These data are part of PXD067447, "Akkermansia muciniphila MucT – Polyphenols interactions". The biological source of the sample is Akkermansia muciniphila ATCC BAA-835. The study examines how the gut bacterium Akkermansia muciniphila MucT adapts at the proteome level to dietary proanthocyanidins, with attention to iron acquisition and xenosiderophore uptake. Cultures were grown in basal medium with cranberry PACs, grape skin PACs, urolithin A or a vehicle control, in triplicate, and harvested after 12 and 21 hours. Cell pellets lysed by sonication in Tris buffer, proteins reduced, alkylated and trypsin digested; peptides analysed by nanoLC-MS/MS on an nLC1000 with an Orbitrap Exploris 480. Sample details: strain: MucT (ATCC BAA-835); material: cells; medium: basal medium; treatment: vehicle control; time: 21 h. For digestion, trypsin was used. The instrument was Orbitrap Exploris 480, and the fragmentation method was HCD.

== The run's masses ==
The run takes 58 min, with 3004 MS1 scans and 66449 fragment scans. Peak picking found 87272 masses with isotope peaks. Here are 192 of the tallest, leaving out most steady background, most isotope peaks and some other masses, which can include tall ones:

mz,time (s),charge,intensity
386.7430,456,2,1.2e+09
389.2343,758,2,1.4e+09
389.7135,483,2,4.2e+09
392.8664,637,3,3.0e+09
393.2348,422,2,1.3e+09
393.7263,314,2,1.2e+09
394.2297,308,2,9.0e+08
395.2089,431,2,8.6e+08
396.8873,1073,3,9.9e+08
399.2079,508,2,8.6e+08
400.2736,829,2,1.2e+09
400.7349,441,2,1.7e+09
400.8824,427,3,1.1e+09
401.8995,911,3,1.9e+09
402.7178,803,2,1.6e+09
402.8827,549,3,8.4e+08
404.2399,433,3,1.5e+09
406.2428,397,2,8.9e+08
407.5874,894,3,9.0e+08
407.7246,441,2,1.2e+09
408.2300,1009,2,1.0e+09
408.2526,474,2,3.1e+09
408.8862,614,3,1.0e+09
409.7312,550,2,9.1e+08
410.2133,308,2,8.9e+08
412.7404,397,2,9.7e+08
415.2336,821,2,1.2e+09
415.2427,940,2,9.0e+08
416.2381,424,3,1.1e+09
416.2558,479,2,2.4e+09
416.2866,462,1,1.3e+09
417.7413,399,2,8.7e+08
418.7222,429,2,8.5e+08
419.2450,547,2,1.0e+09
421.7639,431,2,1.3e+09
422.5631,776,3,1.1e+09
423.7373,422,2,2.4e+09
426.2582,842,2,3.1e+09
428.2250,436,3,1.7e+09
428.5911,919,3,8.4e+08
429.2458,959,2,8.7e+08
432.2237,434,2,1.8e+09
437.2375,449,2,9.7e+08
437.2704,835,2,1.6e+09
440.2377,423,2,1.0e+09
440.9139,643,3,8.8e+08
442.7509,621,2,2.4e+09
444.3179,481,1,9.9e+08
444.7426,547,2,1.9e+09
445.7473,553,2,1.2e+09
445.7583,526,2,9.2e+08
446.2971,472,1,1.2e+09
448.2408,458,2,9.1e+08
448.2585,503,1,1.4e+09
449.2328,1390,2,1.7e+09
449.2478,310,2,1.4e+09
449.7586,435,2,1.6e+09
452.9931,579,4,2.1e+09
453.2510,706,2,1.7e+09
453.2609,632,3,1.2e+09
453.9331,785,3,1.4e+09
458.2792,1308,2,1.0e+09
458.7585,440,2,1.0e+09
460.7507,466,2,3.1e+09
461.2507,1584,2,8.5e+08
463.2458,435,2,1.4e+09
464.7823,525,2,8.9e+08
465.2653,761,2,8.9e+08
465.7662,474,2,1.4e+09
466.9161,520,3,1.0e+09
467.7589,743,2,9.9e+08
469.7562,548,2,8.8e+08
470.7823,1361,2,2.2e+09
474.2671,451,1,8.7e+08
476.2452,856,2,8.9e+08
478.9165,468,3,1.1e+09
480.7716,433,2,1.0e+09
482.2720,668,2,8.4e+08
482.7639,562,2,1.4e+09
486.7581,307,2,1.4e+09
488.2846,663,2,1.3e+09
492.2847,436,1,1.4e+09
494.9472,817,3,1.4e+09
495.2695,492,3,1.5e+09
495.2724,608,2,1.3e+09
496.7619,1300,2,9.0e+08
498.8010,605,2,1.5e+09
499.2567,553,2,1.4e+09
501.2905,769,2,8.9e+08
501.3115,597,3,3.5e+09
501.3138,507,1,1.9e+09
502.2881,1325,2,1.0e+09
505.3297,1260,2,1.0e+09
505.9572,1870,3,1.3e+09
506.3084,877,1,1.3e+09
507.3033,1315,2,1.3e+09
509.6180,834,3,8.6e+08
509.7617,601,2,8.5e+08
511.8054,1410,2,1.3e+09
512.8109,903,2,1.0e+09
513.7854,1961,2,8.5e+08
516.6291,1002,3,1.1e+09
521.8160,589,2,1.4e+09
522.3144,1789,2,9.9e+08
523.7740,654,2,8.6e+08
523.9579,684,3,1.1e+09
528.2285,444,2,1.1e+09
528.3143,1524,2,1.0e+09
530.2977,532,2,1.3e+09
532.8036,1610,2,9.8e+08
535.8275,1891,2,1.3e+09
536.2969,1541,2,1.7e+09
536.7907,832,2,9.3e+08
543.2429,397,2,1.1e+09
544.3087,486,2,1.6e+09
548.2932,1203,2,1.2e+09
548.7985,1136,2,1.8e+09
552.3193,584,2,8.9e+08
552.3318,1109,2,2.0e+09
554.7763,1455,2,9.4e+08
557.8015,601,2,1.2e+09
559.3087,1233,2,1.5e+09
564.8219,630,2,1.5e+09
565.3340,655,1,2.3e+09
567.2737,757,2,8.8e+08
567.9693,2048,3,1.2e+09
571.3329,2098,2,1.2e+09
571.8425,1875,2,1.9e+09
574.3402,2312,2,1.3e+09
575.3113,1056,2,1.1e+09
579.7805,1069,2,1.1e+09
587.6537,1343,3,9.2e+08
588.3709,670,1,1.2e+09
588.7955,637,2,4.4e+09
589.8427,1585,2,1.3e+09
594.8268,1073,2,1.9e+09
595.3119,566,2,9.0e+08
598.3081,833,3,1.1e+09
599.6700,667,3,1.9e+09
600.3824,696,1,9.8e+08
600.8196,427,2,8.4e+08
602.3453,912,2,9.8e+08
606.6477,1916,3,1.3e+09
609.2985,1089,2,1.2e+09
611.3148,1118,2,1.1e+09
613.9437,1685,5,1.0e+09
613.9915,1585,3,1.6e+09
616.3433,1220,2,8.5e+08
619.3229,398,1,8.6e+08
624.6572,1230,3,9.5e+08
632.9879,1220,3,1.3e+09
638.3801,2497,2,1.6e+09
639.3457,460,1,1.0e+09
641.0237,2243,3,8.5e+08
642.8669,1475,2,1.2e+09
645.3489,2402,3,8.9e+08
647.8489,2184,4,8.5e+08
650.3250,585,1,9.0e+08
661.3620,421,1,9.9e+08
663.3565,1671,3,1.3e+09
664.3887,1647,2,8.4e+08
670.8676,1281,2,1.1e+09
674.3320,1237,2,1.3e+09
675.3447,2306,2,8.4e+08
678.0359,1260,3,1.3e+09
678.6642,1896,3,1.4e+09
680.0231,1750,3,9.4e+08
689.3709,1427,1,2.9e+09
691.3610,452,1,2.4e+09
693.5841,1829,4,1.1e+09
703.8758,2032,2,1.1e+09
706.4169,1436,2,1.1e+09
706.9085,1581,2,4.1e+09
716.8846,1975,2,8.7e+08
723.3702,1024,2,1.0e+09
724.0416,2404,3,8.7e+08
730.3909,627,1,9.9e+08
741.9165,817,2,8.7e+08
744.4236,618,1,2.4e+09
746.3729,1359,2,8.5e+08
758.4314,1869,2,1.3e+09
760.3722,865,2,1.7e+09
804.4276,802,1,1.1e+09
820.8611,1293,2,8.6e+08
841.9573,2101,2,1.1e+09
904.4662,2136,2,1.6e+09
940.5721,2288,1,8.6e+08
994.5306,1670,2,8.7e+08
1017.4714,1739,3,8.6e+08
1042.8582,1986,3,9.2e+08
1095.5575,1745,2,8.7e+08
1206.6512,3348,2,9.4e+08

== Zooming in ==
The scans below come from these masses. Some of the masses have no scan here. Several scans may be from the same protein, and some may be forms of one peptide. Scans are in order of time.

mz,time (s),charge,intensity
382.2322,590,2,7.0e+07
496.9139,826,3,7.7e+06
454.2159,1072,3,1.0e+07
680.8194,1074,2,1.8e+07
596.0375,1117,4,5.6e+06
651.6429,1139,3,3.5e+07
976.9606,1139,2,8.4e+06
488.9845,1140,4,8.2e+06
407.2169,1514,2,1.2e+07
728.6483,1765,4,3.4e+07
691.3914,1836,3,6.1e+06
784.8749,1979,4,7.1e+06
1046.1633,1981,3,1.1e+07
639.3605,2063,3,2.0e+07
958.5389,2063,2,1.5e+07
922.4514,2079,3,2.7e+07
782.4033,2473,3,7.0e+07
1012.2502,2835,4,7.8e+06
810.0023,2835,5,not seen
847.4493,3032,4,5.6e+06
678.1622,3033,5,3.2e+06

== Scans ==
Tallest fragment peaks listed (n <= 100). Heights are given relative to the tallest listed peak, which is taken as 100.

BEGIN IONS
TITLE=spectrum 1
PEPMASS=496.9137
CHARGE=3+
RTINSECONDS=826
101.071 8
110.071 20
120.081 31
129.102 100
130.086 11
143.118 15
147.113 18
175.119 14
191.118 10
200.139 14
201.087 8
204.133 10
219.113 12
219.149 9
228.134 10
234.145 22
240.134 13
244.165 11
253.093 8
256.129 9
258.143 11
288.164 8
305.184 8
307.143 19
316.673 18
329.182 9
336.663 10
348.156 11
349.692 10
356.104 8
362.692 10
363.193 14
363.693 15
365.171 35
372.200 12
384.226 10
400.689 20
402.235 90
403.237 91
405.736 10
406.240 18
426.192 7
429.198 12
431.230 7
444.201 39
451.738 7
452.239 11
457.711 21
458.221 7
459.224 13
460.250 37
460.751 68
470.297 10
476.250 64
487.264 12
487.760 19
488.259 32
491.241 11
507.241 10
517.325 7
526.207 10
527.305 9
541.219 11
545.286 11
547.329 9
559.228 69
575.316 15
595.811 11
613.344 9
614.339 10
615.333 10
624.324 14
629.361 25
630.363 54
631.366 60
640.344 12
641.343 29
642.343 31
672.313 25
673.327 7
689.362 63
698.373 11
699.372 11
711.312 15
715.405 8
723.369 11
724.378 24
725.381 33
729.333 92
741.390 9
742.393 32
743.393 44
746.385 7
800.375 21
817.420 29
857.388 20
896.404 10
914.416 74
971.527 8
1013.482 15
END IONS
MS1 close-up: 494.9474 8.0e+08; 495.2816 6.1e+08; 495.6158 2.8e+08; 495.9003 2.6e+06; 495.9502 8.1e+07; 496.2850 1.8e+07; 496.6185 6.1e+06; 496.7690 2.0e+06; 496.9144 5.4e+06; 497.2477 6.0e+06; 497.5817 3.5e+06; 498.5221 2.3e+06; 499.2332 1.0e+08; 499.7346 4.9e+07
Match: KEAFVGGAGIDHCGK, 0.99
Protein: 3-isopropylmalate dehydrogenase (leuB, B2UQ84)
Matched peaks:
110.071: imm H
120.081: imm F
129.102: y1-H2O
130.086: y1-NH3
147.113: y1
191.118: int(AF-CO)
201.087: int(EA)
204.133: y2
219.113: int(AF)
240.134: b2-H2O
253.093: int(DH)
258.143: b2
288.164: b5²⁺
307.143: y3
316.673: b6²⁺
329.182: b3
336.663: y6²⁺
348.156: int(EAF)
356.104: int(DHC)
365.171: y7²⁺
400.689: y8²⁺
426.192: y4-H2O
429.198: y9²⁺
444.201: y4
457.711: y10²⁺
459.224: b4-NH3
476.250: b4
491.241: precursor-NH3³⁺
507.241: y11²⁺
541.219: y5-H2O
559.228: y5
575.316: b5
672.313: y6
689.362: b7
729.333: y7
742.393: b8-H2O
800.375: y8
817.420: b9
857.388: y9
896.404: y10-H2O
914.416: y10
1013.482: y11

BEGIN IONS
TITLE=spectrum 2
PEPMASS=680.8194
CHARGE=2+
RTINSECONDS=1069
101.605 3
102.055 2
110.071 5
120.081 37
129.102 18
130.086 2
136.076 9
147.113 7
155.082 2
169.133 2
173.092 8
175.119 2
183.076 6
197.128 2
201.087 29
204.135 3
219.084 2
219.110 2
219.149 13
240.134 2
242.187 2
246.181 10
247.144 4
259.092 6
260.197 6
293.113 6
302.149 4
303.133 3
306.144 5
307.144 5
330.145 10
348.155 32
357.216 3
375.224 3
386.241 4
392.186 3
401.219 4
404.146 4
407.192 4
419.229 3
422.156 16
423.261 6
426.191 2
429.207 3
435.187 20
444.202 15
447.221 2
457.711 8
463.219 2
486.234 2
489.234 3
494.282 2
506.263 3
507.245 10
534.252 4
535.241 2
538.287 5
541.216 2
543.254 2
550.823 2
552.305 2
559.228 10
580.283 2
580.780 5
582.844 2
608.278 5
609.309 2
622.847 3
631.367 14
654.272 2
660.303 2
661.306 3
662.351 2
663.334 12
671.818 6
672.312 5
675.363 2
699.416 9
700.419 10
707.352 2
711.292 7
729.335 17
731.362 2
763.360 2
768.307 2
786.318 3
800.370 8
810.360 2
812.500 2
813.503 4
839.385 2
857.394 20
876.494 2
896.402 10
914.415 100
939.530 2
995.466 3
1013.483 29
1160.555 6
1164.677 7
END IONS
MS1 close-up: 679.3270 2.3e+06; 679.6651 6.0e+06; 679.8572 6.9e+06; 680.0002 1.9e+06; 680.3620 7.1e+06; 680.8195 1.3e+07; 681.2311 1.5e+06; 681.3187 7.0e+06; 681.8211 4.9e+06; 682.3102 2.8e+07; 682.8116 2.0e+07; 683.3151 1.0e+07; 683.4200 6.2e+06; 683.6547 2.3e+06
Relative to scan 1, the neutral mass is about 128.10 Da lighter. Recurring here: scan 1's y6, y7, y8, y9, y10, y10²⁺, y11 and y11²⁺. Moved by the same mass: scan 1's b3 to 201.087 (b2 here), b4 to 348.155 (b3 here), b5 to 447.221 (b4 here).
Match: EAFVGGAGIDHCGK, 0.99
Protein: 3-isopropylmalate dehydrogenase (leuB, B2UQ84)
Matched peaks:
102.055: a1
110.071: imm H
120.081: imm F
129.102: y1-H2O
130.086: y1-NH3
147.113: y1
173.092: a2
183.076: b2-H2O
201.087: b2
204.135: y2
219.149: int(FV-CO)
247.144: int(FV)
307.144: y3
330.145: b3-H2O
348.155: b3
419.229: a4
426.191: y4-H2O
444.202: y4
447.221: b4
457.711: y10²⁺
486.234: b5-H2O
507.245: y11²⁺
541.216: y5-H2O
543.254: b6-H2O
559.228: y5
580.780: y12²⁺
671.818: precursor-H2O²⁺
672.312: y6
729.335: y7
800.370: y8
839.385: y9-H2O
857.394: y9
896.402: y10-H2O
914.415: y10
995.466: y11-H2O
1013.483: y11
1160.555: y12

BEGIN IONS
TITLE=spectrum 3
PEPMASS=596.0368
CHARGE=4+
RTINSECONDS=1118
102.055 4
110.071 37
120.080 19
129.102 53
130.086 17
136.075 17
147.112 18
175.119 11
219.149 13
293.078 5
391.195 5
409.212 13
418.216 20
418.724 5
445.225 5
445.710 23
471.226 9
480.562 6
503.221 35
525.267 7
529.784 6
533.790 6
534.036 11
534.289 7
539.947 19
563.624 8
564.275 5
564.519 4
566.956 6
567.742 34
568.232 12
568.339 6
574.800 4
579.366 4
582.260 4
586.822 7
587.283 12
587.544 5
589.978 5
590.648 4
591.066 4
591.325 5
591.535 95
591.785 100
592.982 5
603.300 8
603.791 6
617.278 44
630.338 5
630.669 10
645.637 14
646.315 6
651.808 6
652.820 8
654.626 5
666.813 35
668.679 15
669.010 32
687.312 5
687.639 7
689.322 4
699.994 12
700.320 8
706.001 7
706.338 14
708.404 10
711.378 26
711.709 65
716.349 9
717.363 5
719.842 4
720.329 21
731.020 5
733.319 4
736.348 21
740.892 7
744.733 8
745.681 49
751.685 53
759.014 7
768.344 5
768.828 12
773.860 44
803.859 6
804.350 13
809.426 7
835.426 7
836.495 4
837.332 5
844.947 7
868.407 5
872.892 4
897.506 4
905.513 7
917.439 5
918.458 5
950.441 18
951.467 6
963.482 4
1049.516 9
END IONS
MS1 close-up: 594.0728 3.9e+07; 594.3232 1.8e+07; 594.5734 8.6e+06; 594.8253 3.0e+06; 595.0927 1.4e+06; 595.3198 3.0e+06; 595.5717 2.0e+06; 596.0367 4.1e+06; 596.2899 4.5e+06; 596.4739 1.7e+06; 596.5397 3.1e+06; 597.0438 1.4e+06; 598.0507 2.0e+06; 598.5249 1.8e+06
Match: FREREGDDEVVVDTMRYHK, 0.99
Protein: 3-isopropylmalate dehydrogenase (leuB, B2UQ84)
Matched peaks:
102.055: imm E
110.071: imm H
120.080: imm F
129.102: y1-H2O
130.086: y1-NH3
136.075: imm Y
147.112: y1
409.212: y6-H2O²⁺
418.216: y6²⁺
445.710: b7²⁺
503.221: b8²⁺
525.267: y8²⁺
567.742: b9²⁺
574.800: y9²⁺
591.535: precursor-H2O⁴⁺
591.785: precursor-NH3⁴⁺
617.278: b10²⁺
645.637: b16³⁺
666.813: b11²⁺
699.994: b17³⁺
716.349: b12²⁺
745.681: b18³⁺
773.860: b13²⁺
835.426: y6
950.441: y7
1049.516: y8

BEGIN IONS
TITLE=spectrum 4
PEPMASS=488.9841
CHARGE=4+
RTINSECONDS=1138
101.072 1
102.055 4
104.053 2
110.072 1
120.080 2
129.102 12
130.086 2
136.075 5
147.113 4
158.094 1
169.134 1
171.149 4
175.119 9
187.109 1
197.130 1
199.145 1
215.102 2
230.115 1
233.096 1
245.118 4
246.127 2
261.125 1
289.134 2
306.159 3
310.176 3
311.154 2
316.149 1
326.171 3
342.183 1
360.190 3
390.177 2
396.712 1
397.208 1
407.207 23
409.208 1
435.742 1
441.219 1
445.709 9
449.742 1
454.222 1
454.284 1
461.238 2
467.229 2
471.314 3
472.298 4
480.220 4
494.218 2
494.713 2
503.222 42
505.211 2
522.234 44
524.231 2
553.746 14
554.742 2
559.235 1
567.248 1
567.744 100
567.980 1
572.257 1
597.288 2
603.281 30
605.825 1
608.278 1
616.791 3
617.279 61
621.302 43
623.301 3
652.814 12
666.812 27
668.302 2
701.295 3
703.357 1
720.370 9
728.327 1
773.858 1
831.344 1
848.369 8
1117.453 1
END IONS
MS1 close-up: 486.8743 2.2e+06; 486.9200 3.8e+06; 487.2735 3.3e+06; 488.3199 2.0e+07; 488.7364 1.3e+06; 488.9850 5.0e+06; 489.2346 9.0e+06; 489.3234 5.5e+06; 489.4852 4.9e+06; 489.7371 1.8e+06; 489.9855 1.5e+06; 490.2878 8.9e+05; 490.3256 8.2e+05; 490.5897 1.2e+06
Relative to scan 3, this peptide measures about 428.21 Da lighter. The peaks in common include scan 3's b7²⁺, b8²⁺, b9²⁺, b10²⁺, b11²⁺ and b13²⁺. Moved by the same mass, divided by the ion's charge: scan 3's y6 to 407.207 (y3 here), y7 to 522.234 (y4 here), y8 to 621.302 (y5 here), y8²⁺ to 311.154 (y5²⁺ here).
Match: FREREGDDEVVVDTMR, 0.99
Protein: 3-isopropylmalate dehydrogenase (leuB, B2UQ84)
Matched peaks:
102.055: imm E
104.053: imm M
120.080: imm F
158.094: y1-NH3
171.149: int(VV-CO)
175.119: y1
187.109: int(VD-CO)
199.145: int(VV)
215.102: int(VD)
233.096: int(TM)
289.134: y2-NH3
306.159: y2
311.154: y5²⁺
316.149: int(VDT)
390.177: y3-NH3
407.207: y3
445.709: b7²⁺
494.218: b8-H2O²⁺
494.713: b8-NH3²⁺
503.222: b8²⁺
505.211: y4-NH3
522.234: y4
559.235: b9-NH3²⁺
567.744: b9²⁺
608.278: b10-H2O²⁺
617.279: b10²⁺
621.302: y5
666.812: b11²⁺
720.370: y6
773.858: b13²⁺
1117.453: b9-NH3

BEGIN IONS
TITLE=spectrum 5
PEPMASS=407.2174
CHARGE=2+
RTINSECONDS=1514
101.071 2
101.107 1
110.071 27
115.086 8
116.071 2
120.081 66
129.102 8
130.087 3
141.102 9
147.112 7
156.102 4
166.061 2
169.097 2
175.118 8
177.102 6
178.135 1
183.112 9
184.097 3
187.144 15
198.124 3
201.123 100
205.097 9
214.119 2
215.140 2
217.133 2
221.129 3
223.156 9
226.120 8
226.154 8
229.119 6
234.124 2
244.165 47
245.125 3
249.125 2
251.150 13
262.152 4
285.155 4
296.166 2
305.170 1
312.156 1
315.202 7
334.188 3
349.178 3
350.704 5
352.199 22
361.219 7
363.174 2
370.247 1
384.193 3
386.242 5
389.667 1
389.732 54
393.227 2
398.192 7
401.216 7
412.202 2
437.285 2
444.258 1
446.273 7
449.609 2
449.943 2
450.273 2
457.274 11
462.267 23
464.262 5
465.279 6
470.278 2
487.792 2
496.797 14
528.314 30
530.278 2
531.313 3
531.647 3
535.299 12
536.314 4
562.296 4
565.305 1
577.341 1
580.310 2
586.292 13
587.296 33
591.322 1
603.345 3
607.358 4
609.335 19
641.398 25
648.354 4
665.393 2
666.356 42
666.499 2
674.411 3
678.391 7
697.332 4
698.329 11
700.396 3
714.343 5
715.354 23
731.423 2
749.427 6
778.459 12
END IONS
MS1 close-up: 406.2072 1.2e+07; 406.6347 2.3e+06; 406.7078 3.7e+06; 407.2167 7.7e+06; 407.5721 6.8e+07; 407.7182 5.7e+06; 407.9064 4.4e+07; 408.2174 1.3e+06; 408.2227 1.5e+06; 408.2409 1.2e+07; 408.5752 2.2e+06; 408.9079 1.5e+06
Match: FGFTVSR, 0.99
Protein: 3-isopropylmalate dehydrogenase (leuB, B2UQ84)
Matched peaks:
120.081: imm F
175.118: y1
177.102: a2
205.097: b2
245.125: y2-NH3
262.152: y2
296.166: y5-H2O²⁺
305.170: y5²⁺
361.219: y3
444.258: y4-H2O
462.267: y4
591.322: y5-H2O
609.335: y5
666.356: y6
Probable co-eluting peptide: DLTLHIAAAAPK (3+, m/z 407.57): y1 147.112, b2 229.119, y2 244.165, y3 315.202, y4 386.242, y5 457.274, y6 528.314, b5 580.310, y7 641.398, y8 778.459

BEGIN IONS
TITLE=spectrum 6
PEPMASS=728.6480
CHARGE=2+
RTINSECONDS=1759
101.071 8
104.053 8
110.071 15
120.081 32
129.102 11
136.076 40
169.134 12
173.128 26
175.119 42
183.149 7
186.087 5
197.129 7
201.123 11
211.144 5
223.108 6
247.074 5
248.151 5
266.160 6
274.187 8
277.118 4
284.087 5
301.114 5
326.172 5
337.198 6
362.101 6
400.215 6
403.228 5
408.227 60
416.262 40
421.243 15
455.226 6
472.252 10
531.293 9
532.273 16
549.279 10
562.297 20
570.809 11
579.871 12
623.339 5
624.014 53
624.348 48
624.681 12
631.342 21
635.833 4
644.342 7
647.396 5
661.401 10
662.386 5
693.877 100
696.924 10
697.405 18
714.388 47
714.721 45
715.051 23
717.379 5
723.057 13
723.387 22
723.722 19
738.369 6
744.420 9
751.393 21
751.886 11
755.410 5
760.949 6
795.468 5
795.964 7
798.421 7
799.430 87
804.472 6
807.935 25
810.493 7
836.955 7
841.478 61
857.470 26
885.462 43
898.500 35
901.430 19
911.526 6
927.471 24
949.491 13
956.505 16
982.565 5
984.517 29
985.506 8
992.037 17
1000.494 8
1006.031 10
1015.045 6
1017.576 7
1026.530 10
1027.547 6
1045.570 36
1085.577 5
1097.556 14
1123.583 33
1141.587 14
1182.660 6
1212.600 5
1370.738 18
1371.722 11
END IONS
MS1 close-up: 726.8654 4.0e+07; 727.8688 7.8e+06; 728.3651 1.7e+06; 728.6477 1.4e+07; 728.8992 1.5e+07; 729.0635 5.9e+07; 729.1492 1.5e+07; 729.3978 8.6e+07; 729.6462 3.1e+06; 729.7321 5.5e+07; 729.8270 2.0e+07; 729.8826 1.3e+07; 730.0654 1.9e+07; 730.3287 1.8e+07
Match: no reliable match
A peptide near this m/z would explain some peaks: HKAPIKLITGVYAQSYGQDPLVEEVR (4+, m/z 728.65): y1 175.119, b2 266.160, y2 274.187, b3 337.198, y3 403.228, y4 532.273, y5 631.342, y6 744.420, y7 841.478, y8 956.505, y10 1141.587

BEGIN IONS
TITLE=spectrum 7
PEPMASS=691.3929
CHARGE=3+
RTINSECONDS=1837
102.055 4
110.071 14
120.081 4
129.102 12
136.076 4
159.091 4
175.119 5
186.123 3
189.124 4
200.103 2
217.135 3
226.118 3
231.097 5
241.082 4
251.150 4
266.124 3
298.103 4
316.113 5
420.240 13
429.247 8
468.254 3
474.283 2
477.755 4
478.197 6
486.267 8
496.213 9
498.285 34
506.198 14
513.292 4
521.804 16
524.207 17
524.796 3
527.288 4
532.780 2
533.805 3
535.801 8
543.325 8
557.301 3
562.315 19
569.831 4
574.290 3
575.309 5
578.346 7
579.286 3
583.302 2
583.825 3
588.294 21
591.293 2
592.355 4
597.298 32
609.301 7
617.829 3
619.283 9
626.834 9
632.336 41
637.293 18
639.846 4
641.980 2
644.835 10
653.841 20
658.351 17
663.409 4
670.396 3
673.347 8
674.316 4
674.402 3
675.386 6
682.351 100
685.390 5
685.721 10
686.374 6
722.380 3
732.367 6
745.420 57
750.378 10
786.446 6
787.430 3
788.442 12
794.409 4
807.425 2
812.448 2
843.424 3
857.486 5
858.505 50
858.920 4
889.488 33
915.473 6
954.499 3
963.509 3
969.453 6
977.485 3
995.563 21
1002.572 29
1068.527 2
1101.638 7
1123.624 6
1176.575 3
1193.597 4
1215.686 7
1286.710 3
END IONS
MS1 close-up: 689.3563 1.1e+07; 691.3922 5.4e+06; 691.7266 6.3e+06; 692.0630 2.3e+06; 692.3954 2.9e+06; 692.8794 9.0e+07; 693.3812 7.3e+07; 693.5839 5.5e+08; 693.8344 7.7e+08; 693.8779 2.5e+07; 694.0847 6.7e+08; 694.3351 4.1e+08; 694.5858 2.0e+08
Match: RVTSVDKANVLTNSLLWR, 0.99
Protein: 3-isopropylmalate dehydrogenase (leuB, B2UQ84)
Matched peaks:
120.081: b2-NH3²⁺
159.091: imm W
175.119: y1
420.240: b8-H2O²⁺
429.247: b8²⁺
474.283: y3
477.755: b9-NH3²⁺
486.267: b9²⁺
527.288: b10-NH3²⁺
535.801: b10²⁺
543.325: b5
583.825: b11-NH3²⁺
658.351: b6
674.402: y5
685.390: precursor-H2O³⁺
685.721: precursor-NH3³⁺
786.446: b7
788.442: y6
857.486: b8
889.488: y7
954.499: b9-NH3
1002.572: y8
1101.638: y9
1215.686: y10
1286.710: y11

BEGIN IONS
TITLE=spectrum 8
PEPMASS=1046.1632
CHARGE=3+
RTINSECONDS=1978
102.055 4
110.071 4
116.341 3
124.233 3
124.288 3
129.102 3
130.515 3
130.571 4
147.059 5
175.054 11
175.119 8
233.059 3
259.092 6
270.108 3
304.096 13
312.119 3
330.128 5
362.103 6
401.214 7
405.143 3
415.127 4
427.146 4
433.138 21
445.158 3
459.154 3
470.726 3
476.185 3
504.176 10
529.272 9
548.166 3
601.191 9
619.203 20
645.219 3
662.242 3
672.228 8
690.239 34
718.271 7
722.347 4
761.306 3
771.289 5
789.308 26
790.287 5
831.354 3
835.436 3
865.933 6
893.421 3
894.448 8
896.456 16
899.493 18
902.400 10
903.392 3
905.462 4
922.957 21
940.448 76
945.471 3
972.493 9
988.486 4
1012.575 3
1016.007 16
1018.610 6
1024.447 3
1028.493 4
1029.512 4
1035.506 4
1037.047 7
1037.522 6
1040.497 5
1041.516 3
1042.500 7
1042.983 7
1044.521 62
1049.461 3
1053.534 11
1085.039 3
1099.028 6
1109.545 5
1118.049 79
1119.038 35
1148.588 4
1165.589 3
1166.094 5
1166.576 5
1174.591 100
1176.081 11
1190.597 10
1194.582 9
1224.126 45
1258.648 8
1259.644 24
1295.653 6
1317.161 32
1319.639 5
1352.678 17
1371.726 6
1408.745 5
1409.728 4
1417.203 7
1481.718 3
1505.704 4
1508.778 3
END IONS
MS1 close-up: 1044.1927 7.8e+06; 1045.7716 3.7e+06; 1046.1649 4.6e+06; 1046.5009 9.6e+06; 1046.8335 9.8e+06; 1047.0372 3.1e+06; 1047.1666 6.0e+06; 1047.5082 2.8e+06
Match: ACEEADAVLFGSVGGPKWEHLPANEQPER, 0.99
Protein: 3-isopropylmalate dehydrogenase (leuB, B2UQ84)
Matched peaks:
102.055: imm E
110.071: imm H
147.059: a2
175.054: b2
175.119: y1
233.059: int(CE)
259.092: int(EE)
304.096: b3
312.119: int(EEA-H2O)
330.128: int(EEA)
362.103: int(CEE)
401.214: y3
405.143: a4
415.127: b4-H2O
433.138: b4
445.158: int(EEAD)
470.726: y8²⁺
504.176: b5
529.272: y4
601.191: b6-H2O
619.203: b6
662.242: a7
672.228: b7-H2O
690.239: b7
789.308: b8
865.933: y14²⁺
894.448: y15²⁺
902.400: b9
922.957: y16²⁺
940.448: y8
972.493: y17²⁺
1016.007: y18²⁺
1040.497: precursor-NH3³⁺
1044.521: y19²⁺
1049.461: b10
1053.534: y9
1099.028: b21²⁺
1109.545: y20-NH3²⁺
1118.049: y20²⁺
1165.589: y21-H2O²⁺
1166.094: y21-H2O²⁺ M+1
1174.591: y21²⁺
1190.597: y10
1224.126: y22²⁺
1259.644: y23²⁺
1317.161: y24²⁺
1319.639: y11
1352.678: y25²⁺
1417.203: y26²⁺
1481.718: y27²⁺
1505.704: y12
Probable co-eluting peptide: TSLPDAHIDMIPGAVTAEVR (2+, m/z 1047.04): b7 722.347, b8 835.436, y9 899.493, y10 1012.575, b11 1194.582, y12 1258.648, y13 1371.726

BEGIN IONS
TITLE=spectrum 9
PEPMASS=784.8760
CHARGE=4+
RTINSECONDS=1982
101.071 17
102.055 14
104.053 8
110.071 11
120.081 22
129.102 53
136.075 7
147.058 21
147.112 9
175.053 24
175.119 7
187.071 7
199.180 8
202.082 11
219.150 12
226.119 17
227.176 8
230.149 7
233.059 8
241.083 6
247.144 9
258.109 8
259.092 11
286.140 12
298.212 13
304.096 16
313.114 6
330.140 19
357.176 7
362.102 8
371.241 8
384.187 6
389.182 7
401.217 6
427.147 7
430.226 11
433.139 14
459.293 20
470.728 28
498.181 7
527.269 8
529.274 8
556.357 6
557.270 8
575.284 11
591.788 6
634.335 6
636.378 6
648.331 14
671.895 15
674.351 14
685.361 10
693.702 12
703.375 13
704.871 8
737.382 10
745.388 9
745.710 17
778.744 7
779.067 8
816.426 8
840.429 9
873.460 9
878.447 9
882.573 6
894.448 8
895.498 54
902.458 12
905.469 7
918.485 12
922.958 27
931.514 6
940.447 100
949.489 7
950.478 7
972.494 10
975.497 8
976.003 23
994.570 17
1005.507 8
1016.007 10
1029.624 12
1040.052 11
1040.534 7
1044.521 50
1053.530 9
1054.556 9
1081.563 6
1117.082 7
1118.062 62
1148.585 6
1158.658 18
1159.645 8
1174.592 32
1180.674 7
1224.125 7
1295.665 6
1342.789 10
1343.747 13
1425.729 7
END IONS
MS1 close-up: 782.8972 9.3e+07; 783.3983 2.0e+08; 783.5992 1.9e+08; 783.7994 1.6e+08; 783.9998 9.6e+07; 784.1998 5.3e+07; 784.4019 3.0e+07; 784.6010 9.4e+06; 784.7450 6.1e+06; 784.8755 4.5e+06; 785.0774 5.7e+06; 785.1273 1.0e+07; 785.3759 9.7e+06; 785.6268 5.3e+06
The same neutral mass as scan 8, at another charge and at about the same time. Recurring here: that scan's y15²⁺, y16²⁺, y17²⁺, y18²⁺, y19²⁺, y20²⁺, y21²⁺ and y22²⁺.
Match: ACEEADAVLFGSVGGPKWEHLPANEQPER, 0.99
Protein: 3-isopropylmalate dehydrogenase (leuB, B2UQ84)
Matched peaks:
101.071: imm Q
102.055: imm E
110.071: imm H
120.081: imm F
147.058: a2
175.053: b2
175.119: y1
258.109: int(ADA)
286.140: int(DAV)
304.096: b3
357.176: int(ADAV)
362.102: int(CEE)
384.187: y3-NH3
401.217: y3
433.139: b4
470.728: y8²⁺
527.269: y9²⁺
529.274: y4
745.710: y20³⁺
816.426: y22³⁺
878.447: y24³⁺
894.448: y15²⁺
922.958: y16²⁺
940.447: y8
972.494: y17²⁺
1016.007: y18²⁺
1044.521: y19²⁺
1053.530: y9
1118.062: y20²⁺
1174.592: y21²⁺
1224.125: y22²⁺
Probable co-eluting peptide: IIAIEFVVQGKPVR (2+, m/z 784.98): b2 227.176, b3 298.212, y3 371.241, y5 556.357, y9 1029.624, y10 1158.658, y12 1342.789

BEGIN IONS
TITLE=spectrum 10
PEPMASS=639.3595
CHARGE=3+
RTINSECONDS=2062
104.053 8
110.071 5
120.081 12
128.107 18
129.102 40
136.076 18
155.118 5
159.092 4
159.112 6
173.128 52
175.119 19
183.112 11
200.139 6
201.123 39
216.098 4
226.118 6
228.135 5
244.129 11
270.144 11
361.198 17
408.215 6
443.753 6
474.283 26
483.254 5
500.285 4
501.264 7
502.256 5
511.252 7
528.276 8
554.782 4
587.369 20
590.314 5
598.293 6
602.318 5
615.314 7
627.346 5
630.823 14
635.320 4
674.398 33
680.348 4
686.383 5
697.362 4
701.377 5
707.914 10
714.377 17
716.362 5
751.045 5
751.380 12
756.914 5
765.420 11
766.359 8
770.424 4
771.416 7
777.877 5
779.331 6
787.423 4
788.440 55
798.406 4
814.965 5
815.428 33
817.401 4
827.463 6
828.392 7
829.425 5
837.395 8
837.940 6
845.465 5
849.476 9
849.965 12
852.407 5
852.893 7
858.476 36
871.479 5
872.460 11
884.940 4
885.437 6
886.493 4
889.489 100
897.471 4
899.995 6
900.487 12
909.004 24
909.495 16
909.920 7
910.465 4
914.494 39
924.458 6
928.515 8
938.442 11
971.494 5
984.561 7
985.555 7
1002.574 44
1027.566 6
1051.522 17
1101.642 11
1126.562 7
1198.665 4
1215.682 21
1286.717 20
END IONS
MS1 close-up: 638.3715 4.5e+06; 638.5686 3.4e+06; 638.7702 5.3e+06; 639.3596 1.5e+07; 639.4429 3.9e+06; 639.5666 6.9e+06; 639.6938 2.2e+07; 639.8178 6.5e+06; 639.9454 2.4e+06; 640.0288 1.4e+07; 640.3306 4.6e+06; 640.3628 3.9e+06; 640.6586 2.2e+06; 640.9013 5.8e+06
Compared with scan 7, the neutral mass is about 156.10 Da lighter. Shared peaks include that scan's y3, y5, y6, y7, y8, y9, y10 and y11. Shifted by that mass, divided by the ion's charge: that scan's b6 to 502.256 (b5 here), b8 to 701.377 (b7 here), b9²⁺ to 408.215 (b8²⁺ here).
Match: VTSVDKANVLTNSLLWR, 0.99
Protein: 3-isopropylmalate dehydrogenase (leuB, B2UQ84)
Matched peaks:
159.092: imm W
173.128: a2
175.119: y1
183.112: b2-H2O
200.139: int(KA)
201.123: b2
216.098: int(TN)
244.129: int(DK)
270.144: b3-H2O
361.198: y2
408.215: b8²⁺
474.283: y3
500.285: int(SLLW)
502.256: b5
587.369: y4
674.398: y5
701.377: b7
707.914: y12²⁺
756.914: y13-NH3²⁺
765.420: y13²⁺
770.424: y6-H2O
771.416: y6-NH3
788.440: y6
798.406: b8-NH3
814.965: y14²⁺
815.428: b8
849.476: y15-H2O²⁺
849.965: y15-NH3²⁺
858.476: y15²⁺
871.479: b16²⁺
872.460: y7-NH3
889.489: y7
897.471: b9-NH3
899.995: y16-H2O²⁺
900.487: y16-NH3²⁺
909.004: y16²⁺
914.494: b9
984.561: y8-H2O
985.555: y8-NH3
1002.574: y8
1027.566: b10
1101.642: y9
1198.665: y10-NH3
1215.682: y10
1286.717: y11

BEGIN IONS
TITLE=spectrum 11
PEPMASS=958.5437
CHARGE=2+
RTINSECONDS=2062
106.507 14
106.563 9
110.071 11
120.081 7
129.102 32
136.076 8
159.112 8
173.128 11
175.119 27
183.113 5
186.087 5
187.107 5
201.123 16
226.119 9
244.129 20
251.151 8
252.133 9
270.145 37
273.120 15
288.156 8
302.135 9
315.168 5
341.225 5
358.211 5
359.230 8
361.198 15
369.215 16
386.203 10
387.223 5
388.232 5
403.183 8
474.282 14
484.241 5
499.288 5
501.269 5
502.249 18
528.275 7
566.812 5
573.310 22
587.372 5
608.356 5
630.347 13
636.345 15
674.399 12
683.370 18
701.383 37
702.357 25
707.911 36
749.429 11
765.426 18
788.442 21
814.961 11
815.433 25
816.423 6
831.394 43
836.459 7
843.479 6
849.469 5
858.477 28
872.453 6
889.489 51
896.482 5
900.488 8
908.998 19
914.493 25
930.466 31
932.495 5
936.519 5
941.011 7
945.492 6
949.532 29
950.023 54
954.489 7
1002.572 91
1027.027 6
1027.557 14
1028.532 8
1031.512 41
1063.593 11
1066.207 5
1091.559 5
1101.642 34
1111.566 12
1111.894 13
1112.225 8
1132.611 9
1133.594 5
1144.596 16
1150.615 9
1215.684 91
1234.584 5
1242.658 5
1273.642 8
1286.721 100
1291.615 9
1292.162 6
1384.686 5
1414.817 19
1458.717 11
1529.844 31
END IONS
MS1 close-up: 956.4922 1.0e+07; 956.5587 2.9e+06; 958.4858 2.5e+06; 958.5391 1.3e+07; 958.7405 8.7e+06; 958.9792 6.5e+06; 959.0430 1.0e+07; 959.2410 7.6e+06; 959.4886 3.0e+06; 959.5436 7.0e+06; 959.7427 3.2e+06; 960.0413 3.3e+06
Same neutral mass as scan 10, at another charge and at about the same time. The peaks in common include scan 10's y9, y10, y11, y12²⁺, y13²⁺, y14²⁺, y15²⁺ and y16²⁺.
Match: VTSVDKANVLTNSLLWR, 0.90
Protein: 3-isopropylmalate dehydrogenase (leuB, B2UQ84)
Matched peaks:
159.112: int(SV-CO)
173.128: a2
175.119: y1
183.113: b2-H2O
186.087: int(AN)
187.107: int(SV)
201.123: b2
244.129: int(DK)
270.145: b3-H2O
288.156: b3
302.135: int(SVD)
315.168: int(DKA)
359.230: a4
361.198: y2
369.215: b4-H2O
387.223: b4
403.183: int(TSVD)
474.282: y3
484.241: b5-H2O
502.249: b5
587.372: y4
630.347: b6
674.399: y5
683.370: b7-H2O
701.383: b7
707.911: y12²⁺
765.426: y13²⁺
788.442: y6
814.961: y14²⁺
815.433: b8
849.469: y15-H2O²⁺
858.477: y15²⁺
889.489: y7
896.482: b9-H2O
900.488: y16-NH3²⁺
908.998: y16²⁺
914.493: b9
949.532: precursor-H2O²⁺
950.023: precursor-NH3²⁺
1002.572: y8
1101.642: y9
1215.684: y10
1242.658: b12
1286.721: y11
1414.817: y12
1529.844: y13
Probable co-eluting peptide: TGNLLHLSGGISVNGDDKYFGKVGQELTVEEGQAAAR (4+, m/z 958.49): b3 273.120, b4 386.203, y4 388.232, b5 499.288, y6 573.310, b6 636.345, y7 702.357, b7 749.429, y8 831.394, b8 836.459, y9 930.466, y10 1031.512, b11 1063.593, y11 1144.596, b12 1150.615, y12 1273.642, y14 1458.717

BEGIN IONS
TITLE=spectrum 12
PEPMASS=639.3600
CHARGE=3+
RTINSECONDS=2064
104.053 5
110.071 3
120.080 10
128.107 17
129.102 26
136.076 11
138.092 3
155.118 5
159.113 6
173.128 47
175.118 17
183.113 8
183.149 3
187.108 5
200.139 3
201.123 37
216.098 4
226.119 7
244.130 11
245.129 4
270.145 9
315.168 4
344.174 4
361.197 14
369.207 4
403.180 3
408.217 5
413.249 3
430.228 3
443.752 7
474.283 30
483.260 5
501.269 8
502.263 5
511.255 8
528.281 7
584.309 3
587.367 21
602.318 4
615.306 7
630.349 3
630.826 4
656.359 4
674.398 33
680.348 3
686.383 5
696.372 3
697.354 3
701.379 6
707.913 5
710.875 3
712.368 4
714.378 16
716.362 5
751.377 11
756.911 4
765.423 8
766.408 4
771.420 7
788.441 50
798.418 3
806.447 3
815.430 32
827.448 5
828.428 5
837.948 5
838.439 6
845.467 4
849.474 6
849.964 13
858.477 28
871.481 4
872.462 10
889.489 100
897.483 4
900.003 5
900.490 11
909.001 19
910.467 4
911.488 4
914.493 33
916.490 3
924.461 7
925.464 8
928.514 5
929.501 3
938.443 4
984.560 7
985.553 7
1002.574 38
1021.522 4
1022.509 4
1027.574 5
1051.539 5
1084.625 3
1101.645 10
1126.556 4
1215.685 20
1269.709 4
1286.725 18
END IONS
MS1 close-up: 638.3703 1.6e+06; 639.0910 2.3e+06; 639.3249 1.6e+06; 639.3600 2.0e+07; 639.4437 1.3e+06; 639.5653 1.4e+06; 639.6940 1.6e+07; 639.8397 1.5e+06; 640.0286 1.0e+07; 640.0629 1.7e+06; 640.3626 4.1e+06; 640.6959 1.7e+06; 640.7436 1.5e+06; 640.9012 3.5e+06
Same precursor as scan 10 and at about the same time. Shared peaks include that scan's y8, y9, y10, y11, y12²⁺, y13²⁺, y15²⁺ and y16²⁺.
Match: VTSVDKANVLTNSLLWR, 0.99
Protein: 3-isopropylmalate dehydrogenase (leuB, B2UQ84)
Matched peaks:
159.113: int(SV-CO)
173.128: a2
175.118: y1
183.113: b2-H2O
187.108: int(SV)
200.139: int(KA)
201.123: b2
216.098: int(TN)
244.130: int(DK)
270.145: b3-H2O
315.168: int(DKA)
344.174: y2-NH3
361.197: y2
403.180: int(TSVD)
408.217: b8²⁺
413.249: int(KANV)
430.228: int(SVDK)
474.283: y3
587.367: y4
630.349: b6
674.398: y5
701.379: b7
707.913: y12²⁺
756.911: y13-NH3²⁺
765.423: y13²⁺
771.420: y6-NH3
788.441: y6
806.447: y14-NH3²⁺
815.430: b8
849.474: y15-H2O²⁺
849.964: y15-NH3²⁺
858.477: y15²⁺
871.481: b16²⁺
872.462: y7-NH3
889.489: y7
900.003: y16-H2O²⁺
900.490: y16-NH3²⁺
909.001: y16²⁺
914.493: b9
984.560: y8-H2O
985.553: y8-NH3
1002.574: y8
1027.574: b10
1084.625: y9-NH3
1101.645: y9
1215.685: y10
1269.709: y11-NH3
1286.725: y11

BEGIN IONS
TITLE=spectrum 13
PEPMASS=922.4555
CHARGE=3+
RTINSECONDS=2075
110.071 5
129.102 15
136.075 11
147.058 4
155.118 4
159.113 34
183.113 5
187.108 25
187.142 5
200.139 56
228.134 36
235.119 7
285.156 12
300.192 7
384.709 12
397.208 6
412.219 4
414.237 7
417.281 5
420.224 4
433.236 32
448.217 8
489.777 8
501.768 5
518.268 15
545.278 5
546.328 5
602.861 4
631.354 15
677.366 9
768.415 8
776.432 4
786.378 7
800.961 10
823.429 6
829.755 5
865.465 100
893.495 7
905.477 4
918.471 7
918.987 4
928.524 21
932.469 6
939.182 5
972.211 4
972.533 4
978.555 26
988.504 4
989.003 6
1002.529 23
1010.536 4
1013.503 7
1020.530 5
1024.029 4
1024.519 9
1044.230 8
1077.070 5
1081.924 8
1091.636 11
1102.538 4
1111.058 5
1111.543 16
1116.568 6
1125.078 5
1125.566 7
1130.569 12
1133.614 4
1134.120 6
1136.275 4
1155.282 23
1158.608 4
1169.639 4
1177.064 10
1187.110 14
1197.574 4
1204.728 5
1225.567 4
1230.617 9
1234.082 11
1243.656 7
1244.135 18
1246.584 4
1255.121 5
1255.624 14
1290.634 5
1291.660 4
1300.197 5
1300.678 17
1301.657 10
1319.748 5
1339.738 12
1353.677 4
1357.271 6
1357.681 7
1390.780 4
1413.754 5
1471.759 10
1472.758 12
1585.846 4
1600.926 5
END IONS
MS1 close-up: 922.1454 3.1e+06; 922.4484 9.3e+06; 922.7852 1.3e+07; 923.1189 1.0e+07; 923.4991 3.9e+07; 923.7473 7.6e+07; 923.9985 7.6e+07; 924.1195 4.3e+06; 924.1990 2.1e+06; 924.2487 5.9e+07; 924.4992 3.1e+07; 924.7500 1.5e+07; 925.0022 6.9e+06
Match: MSEHHHHIAVLAGDGIGPEVM[+15.9949]AQALK isolated at M+1, 0.60
Protein: 3-isopropylmalate dehydrogenase (leuB, B2UQ84), if the peptide is right
Matched peaks:
110.071: imm H
129.102: y1-H2O
501.768: y9²⁺
677.366: y6
776.432: y7
905.477: y8
1002.529: y9

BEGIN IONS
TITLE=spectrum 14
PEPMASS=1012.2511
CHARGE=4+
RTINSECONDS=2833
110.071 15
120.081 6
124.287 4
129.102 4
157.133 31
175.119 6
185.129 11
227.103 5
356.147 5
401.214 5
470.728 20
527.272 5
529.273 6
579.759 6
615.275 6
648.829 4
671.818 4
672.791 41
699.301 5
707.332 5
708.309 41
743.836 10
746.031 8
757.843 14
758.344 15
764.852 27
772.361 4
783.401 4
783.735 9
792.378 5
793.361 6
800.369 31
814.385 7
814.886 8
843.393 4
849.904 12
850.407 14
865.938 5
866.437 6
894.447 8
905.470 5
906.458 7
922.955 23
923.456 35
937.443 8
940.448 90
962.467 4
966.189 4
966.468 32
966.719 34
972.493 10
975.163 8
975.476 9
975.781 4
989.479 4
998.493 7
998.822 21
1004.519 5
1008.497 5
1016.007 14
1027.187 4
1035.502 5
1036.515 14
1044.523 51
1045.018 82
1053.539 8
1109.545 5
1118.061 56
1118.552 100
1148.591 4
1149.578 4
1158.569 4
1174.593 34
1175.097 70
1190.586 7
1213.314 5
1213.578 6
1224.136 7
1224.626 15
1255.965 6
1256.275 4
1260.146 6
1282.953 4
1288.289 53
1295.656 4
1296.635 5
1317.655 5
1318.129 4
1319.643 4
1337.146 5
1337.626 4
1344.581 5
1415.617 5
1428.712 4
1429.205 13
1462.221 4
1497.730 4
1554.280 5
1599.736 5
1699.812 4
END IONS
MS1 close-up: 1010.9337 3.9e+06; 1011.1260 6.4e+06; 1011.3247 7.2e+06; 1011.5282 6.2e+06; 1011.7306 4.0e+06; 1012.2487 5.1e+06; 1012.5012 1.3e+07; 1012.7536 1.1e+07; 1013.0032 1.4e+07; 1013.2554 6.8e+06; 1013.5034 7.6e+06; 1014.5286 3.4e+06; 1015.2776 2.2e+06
Against scan 9, this peptide measures about 909.50 Da heavier. Shared peaks include that scan's y15²⁺, y16²⁺, y17²⁺, y18²⁺, y19²⁺, y20²⁺, y21²⁺ and y22²⁺. Moved by the same mass: that scan's b3 to 1213.578 (b11 here).
Match: ALPEETIRACEEADAVLFGSVGGPKWEHLPANEQPER, 0.99
Protein: 3-isopropylmalate dehydrogenase (leuB, B2UQ84)
Matched peaks:
110.071: imm H
120.081: imm F
157.133: a2
175.119: y1
185.129: b2
227.103: int(PE)
356.147: int(PEE)
401.214: y3
470.728: y8²⁺
527.272: y9²⁺
529.273: y4
671.818: b12²⁺
707.332: b13²⁺
764.852: b14²⁺
772.361: y6
783.401: y21³⁺
783.735: y21³⁺ M+1
800.369: b15²⁺
843.393: y7
849.904: b16²⁺
850.407: b16²⁺ M+1
865.938: y14²⁺
866.437: y14²⁺ M+1
894.447: y15²⁺
906.458: b17²⁺
922.955: y16²⁺
923.456: y16²⁺ M+1
940.448: y8
972.493: y17²⁺
998.493: b28³⁺
998.822: b28³⁺ M+1
1008.497: b19²⁺
1016.007: y18²⁺
1036.515: y9-NH3
1044.523: y19²⁺
1045.018: y19²⁺ M+1
1053.539: y9
1109.545: y20-NH3²⁺
1118.061: y20²⁺
1149.578: b23-H2O²⁺
1158.569: b23²⁺
1174.593: y21²⁺
1175.097: y21²⁺ M+1
1190.586: y10
1213.578: b11
1224.136: y22²⁺
1319.643: y11
1428.712: b27²⁺
1429.205: b27²⁺ M+1
1599.736: b15

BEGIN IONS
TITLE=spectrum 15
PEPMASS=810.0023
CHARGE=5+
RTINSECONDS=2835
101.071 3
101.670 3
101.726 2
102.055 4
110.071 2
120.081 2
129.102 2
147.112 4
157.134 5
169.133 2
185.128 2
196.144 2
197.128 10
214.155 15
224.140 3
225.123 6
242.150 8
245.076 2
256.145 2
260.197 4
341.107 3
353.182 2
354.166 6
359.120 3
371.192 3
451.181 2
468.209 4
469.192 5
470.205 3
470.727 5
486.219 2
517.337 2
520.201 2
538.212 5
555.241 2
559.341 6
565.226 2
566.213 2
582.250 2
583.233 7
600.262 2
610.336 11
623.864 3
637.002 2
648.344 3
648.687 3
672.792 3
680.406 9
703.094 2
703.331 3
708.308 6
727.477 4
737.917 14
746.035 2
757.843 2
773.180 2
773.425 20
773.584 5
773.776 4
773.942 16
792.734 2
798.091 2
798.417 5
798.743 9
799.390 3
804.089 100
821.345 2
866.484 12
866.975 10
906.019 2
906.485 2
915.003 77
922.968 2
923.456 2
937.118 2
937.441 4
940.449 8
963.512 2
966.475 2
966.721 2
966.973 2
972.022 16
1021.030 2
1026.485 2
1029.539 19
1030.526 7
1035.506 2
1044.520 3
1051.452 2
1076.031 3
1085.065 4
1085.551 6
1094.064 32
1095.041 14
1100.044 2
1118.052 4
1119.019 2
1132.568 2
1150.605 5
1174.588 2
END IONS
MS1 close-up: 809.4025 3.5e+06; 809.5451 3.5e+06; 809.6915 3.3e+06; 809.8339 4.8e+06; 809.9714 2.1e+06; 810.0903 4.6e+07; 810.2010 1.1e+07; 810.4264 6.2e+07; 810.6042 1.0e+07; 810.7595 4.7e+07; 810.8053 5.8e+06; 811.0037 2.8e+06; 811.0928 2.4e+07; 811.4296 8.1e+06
Same neutral mass as scan 14, at another charge and at about the same time. The peaks in common include scan 14's b2, y8, y8²⁺, y16²⁺, y19²⁺, y20²⁺ and y21²⁺.
Match: ALPEETIRACEEADAVLFGSVGGPKWEHLPANEQPER, 0.60
Protein: 3-isopropylmalate dehydrogenase (leuB, B2UQ84), if the peptide is right
Matched peaks:
101.071: imm Q
102.055: imm E
110.071: imm H
120.081: imm F
157.134: a2
185.128: b2
470.727: y8²⁺
773.180: y35⁵⁺
922.968: y16²⁺
940.449: y8
963.512: b9-H2O
1035.506: y9-H2O
1044.520: y19²⁺
1118.052: y20²⁺
1174.588: y21²⁺
Probable co-eluting peptide: QLEDNPWADIESRFPIGTVIK (3+, m/z 810.09): y1 147.112, b2 242.150, y2 260.197, b3 371.192, b4 486.219, y5 517.337, b5 600.262, y7 727.477

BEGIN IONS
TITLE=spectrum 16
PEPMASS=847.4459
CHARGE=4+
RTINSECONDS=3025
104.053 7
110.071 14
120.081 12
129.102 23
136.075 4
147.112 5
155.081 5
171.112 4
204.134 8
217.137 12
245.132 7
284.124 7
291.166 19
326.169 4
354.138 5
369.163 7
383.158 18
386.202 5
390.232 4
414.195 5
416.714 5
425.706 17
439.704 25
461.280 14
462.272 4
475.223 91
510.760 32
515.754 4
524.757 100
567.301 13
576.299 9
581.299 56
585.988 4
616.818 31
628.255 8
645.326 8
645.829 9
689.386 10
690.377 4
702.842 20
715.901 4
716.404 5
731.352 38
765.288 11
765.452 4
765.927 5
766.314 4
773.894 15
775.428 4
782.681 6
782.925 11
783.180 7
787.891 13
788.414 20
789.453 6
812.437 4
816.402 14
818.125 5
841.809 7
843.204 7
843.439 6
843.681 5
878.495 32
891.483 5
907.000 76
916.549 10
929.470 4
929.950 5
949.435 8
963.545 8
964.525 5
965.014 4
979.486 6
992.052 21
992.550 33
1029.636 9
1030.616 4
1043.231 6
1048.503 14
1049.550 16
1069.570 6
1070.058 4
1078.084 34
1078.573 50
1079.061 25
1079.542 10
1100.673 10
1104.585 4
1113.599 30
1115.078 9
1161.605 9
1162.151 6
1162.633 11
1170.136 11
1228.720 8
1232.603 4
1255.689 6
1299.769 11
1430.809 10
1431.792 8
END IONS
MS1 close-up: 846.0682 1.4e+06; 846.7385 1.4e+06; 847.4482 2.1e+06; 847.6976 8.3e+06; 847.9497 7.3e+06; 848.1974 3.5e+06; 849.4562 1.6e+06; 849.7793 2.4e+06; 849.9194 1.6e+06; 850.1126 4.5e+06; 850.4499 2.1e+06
Match: SEHHHHIAVLAGDGIGPEVMAQALKVLDAVSGK, 0.99
Protein: 3-isopropylmalate dehydrogenase (leuB, B2UQ84)
Matched peaks:
104.053: imm M
110.071: imm H
129.102: y1-H2O
147.112: y1
155.081: int(GP)
171.112: int(AV)
204.134: y2
284.124: int(GPE)
291.166: y3
326.169: int(PEV)
354.138: b3
383.158: b6²⁺
390.232: y4
439.704: b7²⁺
461.280: y5
475.223: b8²⁺
515.754: b9-H2O²⁺
524.757: b9²⁺
576.299: y6
581.299: b10²⁺
585.988: y17³⁺
616.818: b11²⁺
628.255: b5
645.326: b12²⁺
645.829: b12²⁺ M+1
689.386: y7
702.842: b13²⁺
715.901: y14²⁺
716.404: y14²⁺ M+1
731.352: b14²⁺
765.452: y15²⁺
787.891: b15²⁺
816.402: b16²⁺
843.204: precursor-NH3⁴⁺
878.495: y17²⁺
907.000: y18²⁺
916.549: y9
929.470: b18²⁺
949.435: b8
963.545: y19²⁺
992.052: y20²⁺
992.550: y20²⁺ M+1
1029.636: y10
1048.503: b9
1049.550: y21²⁺
1069.570: y22-NH3²⁺
1078.084: y22²⁺
1100.673: y11
1104.585: y23-H2O²⁺
1113.599: y23²⁺
1161.605: b10
1170.136: y24²⁺
1228.720: y12
1299.769: y13
1430.809: y14

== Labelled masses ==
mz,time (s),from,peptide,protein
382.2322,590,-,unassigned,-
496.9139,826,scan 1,KEAFVGGAGIDHCGK,leuB
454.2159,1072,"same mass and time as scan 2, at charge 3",EAFVGGAGIDHCGK,leuB
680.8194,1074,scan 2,EAFVGGAGIDHCGK,leuB
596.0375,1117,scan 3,FREREGDDEVVVDTMRYHK,leuB
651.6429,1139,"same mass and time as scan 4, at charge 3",FREREGDDEVVVDTMR,leuB
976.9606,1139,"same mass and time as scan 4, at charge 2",FREREGDDEVVVDTMR,leuB
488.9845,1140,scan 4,FREREGDDEVVVDTMR,leuB
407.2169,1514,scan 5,FGFTVSR,leuB
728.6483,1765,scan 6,unassigned,-
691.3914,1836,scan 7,RVTSVDKANVLTNSLLWR,leuB
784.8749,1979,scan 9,ACEEADAVLFGSVGGPKWEHLPANEQPER,leuB
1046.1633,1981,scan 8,ACEEADAVLFGSVGGPKWEHLPANEQPER,leuB
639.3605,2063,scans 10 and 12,VTSVDKANVLTNSLLWR,leuB
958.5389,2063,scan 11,VTSVDKANVLTNSLLWR,leuB
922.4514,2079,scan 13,MSEHHHHIAVLAGDGIGPEVM[+15.9949]AQALK isolated at M+1 (uncertain),"leuB, if the peptide is right"
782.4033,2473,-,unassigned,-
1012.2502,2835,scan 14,ALPEETIRACEEADAVLFGSVGGPKWEHLPANEQPER,leuB
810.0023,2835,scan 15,ALPEETIRACEEADAVLFGSVGGPKWEHLPANEQPER (uncertain),"leuB, if the peptide is right"
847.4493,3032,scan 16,SEHHHHIAVLAGDGIGPEVMAQALKVLDAVSGK,leuB
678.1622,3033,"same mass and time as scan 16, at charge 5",SEHHHHIAVLAGDGIGPEVMAQALKVLDAVSGK,leuB

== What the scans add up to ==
- Scans 1, 2, 3, 4, 5, 7, 8, 9, 10, 11, 12, 14 and 16: 10 peptides of 3-isopropylmalate dehydrogenase (leuB, B2UQ84). These scans cover residues 2-93, 152-170 and 190-207 of its 369 residues. Scans 13 and 15 may belong here too.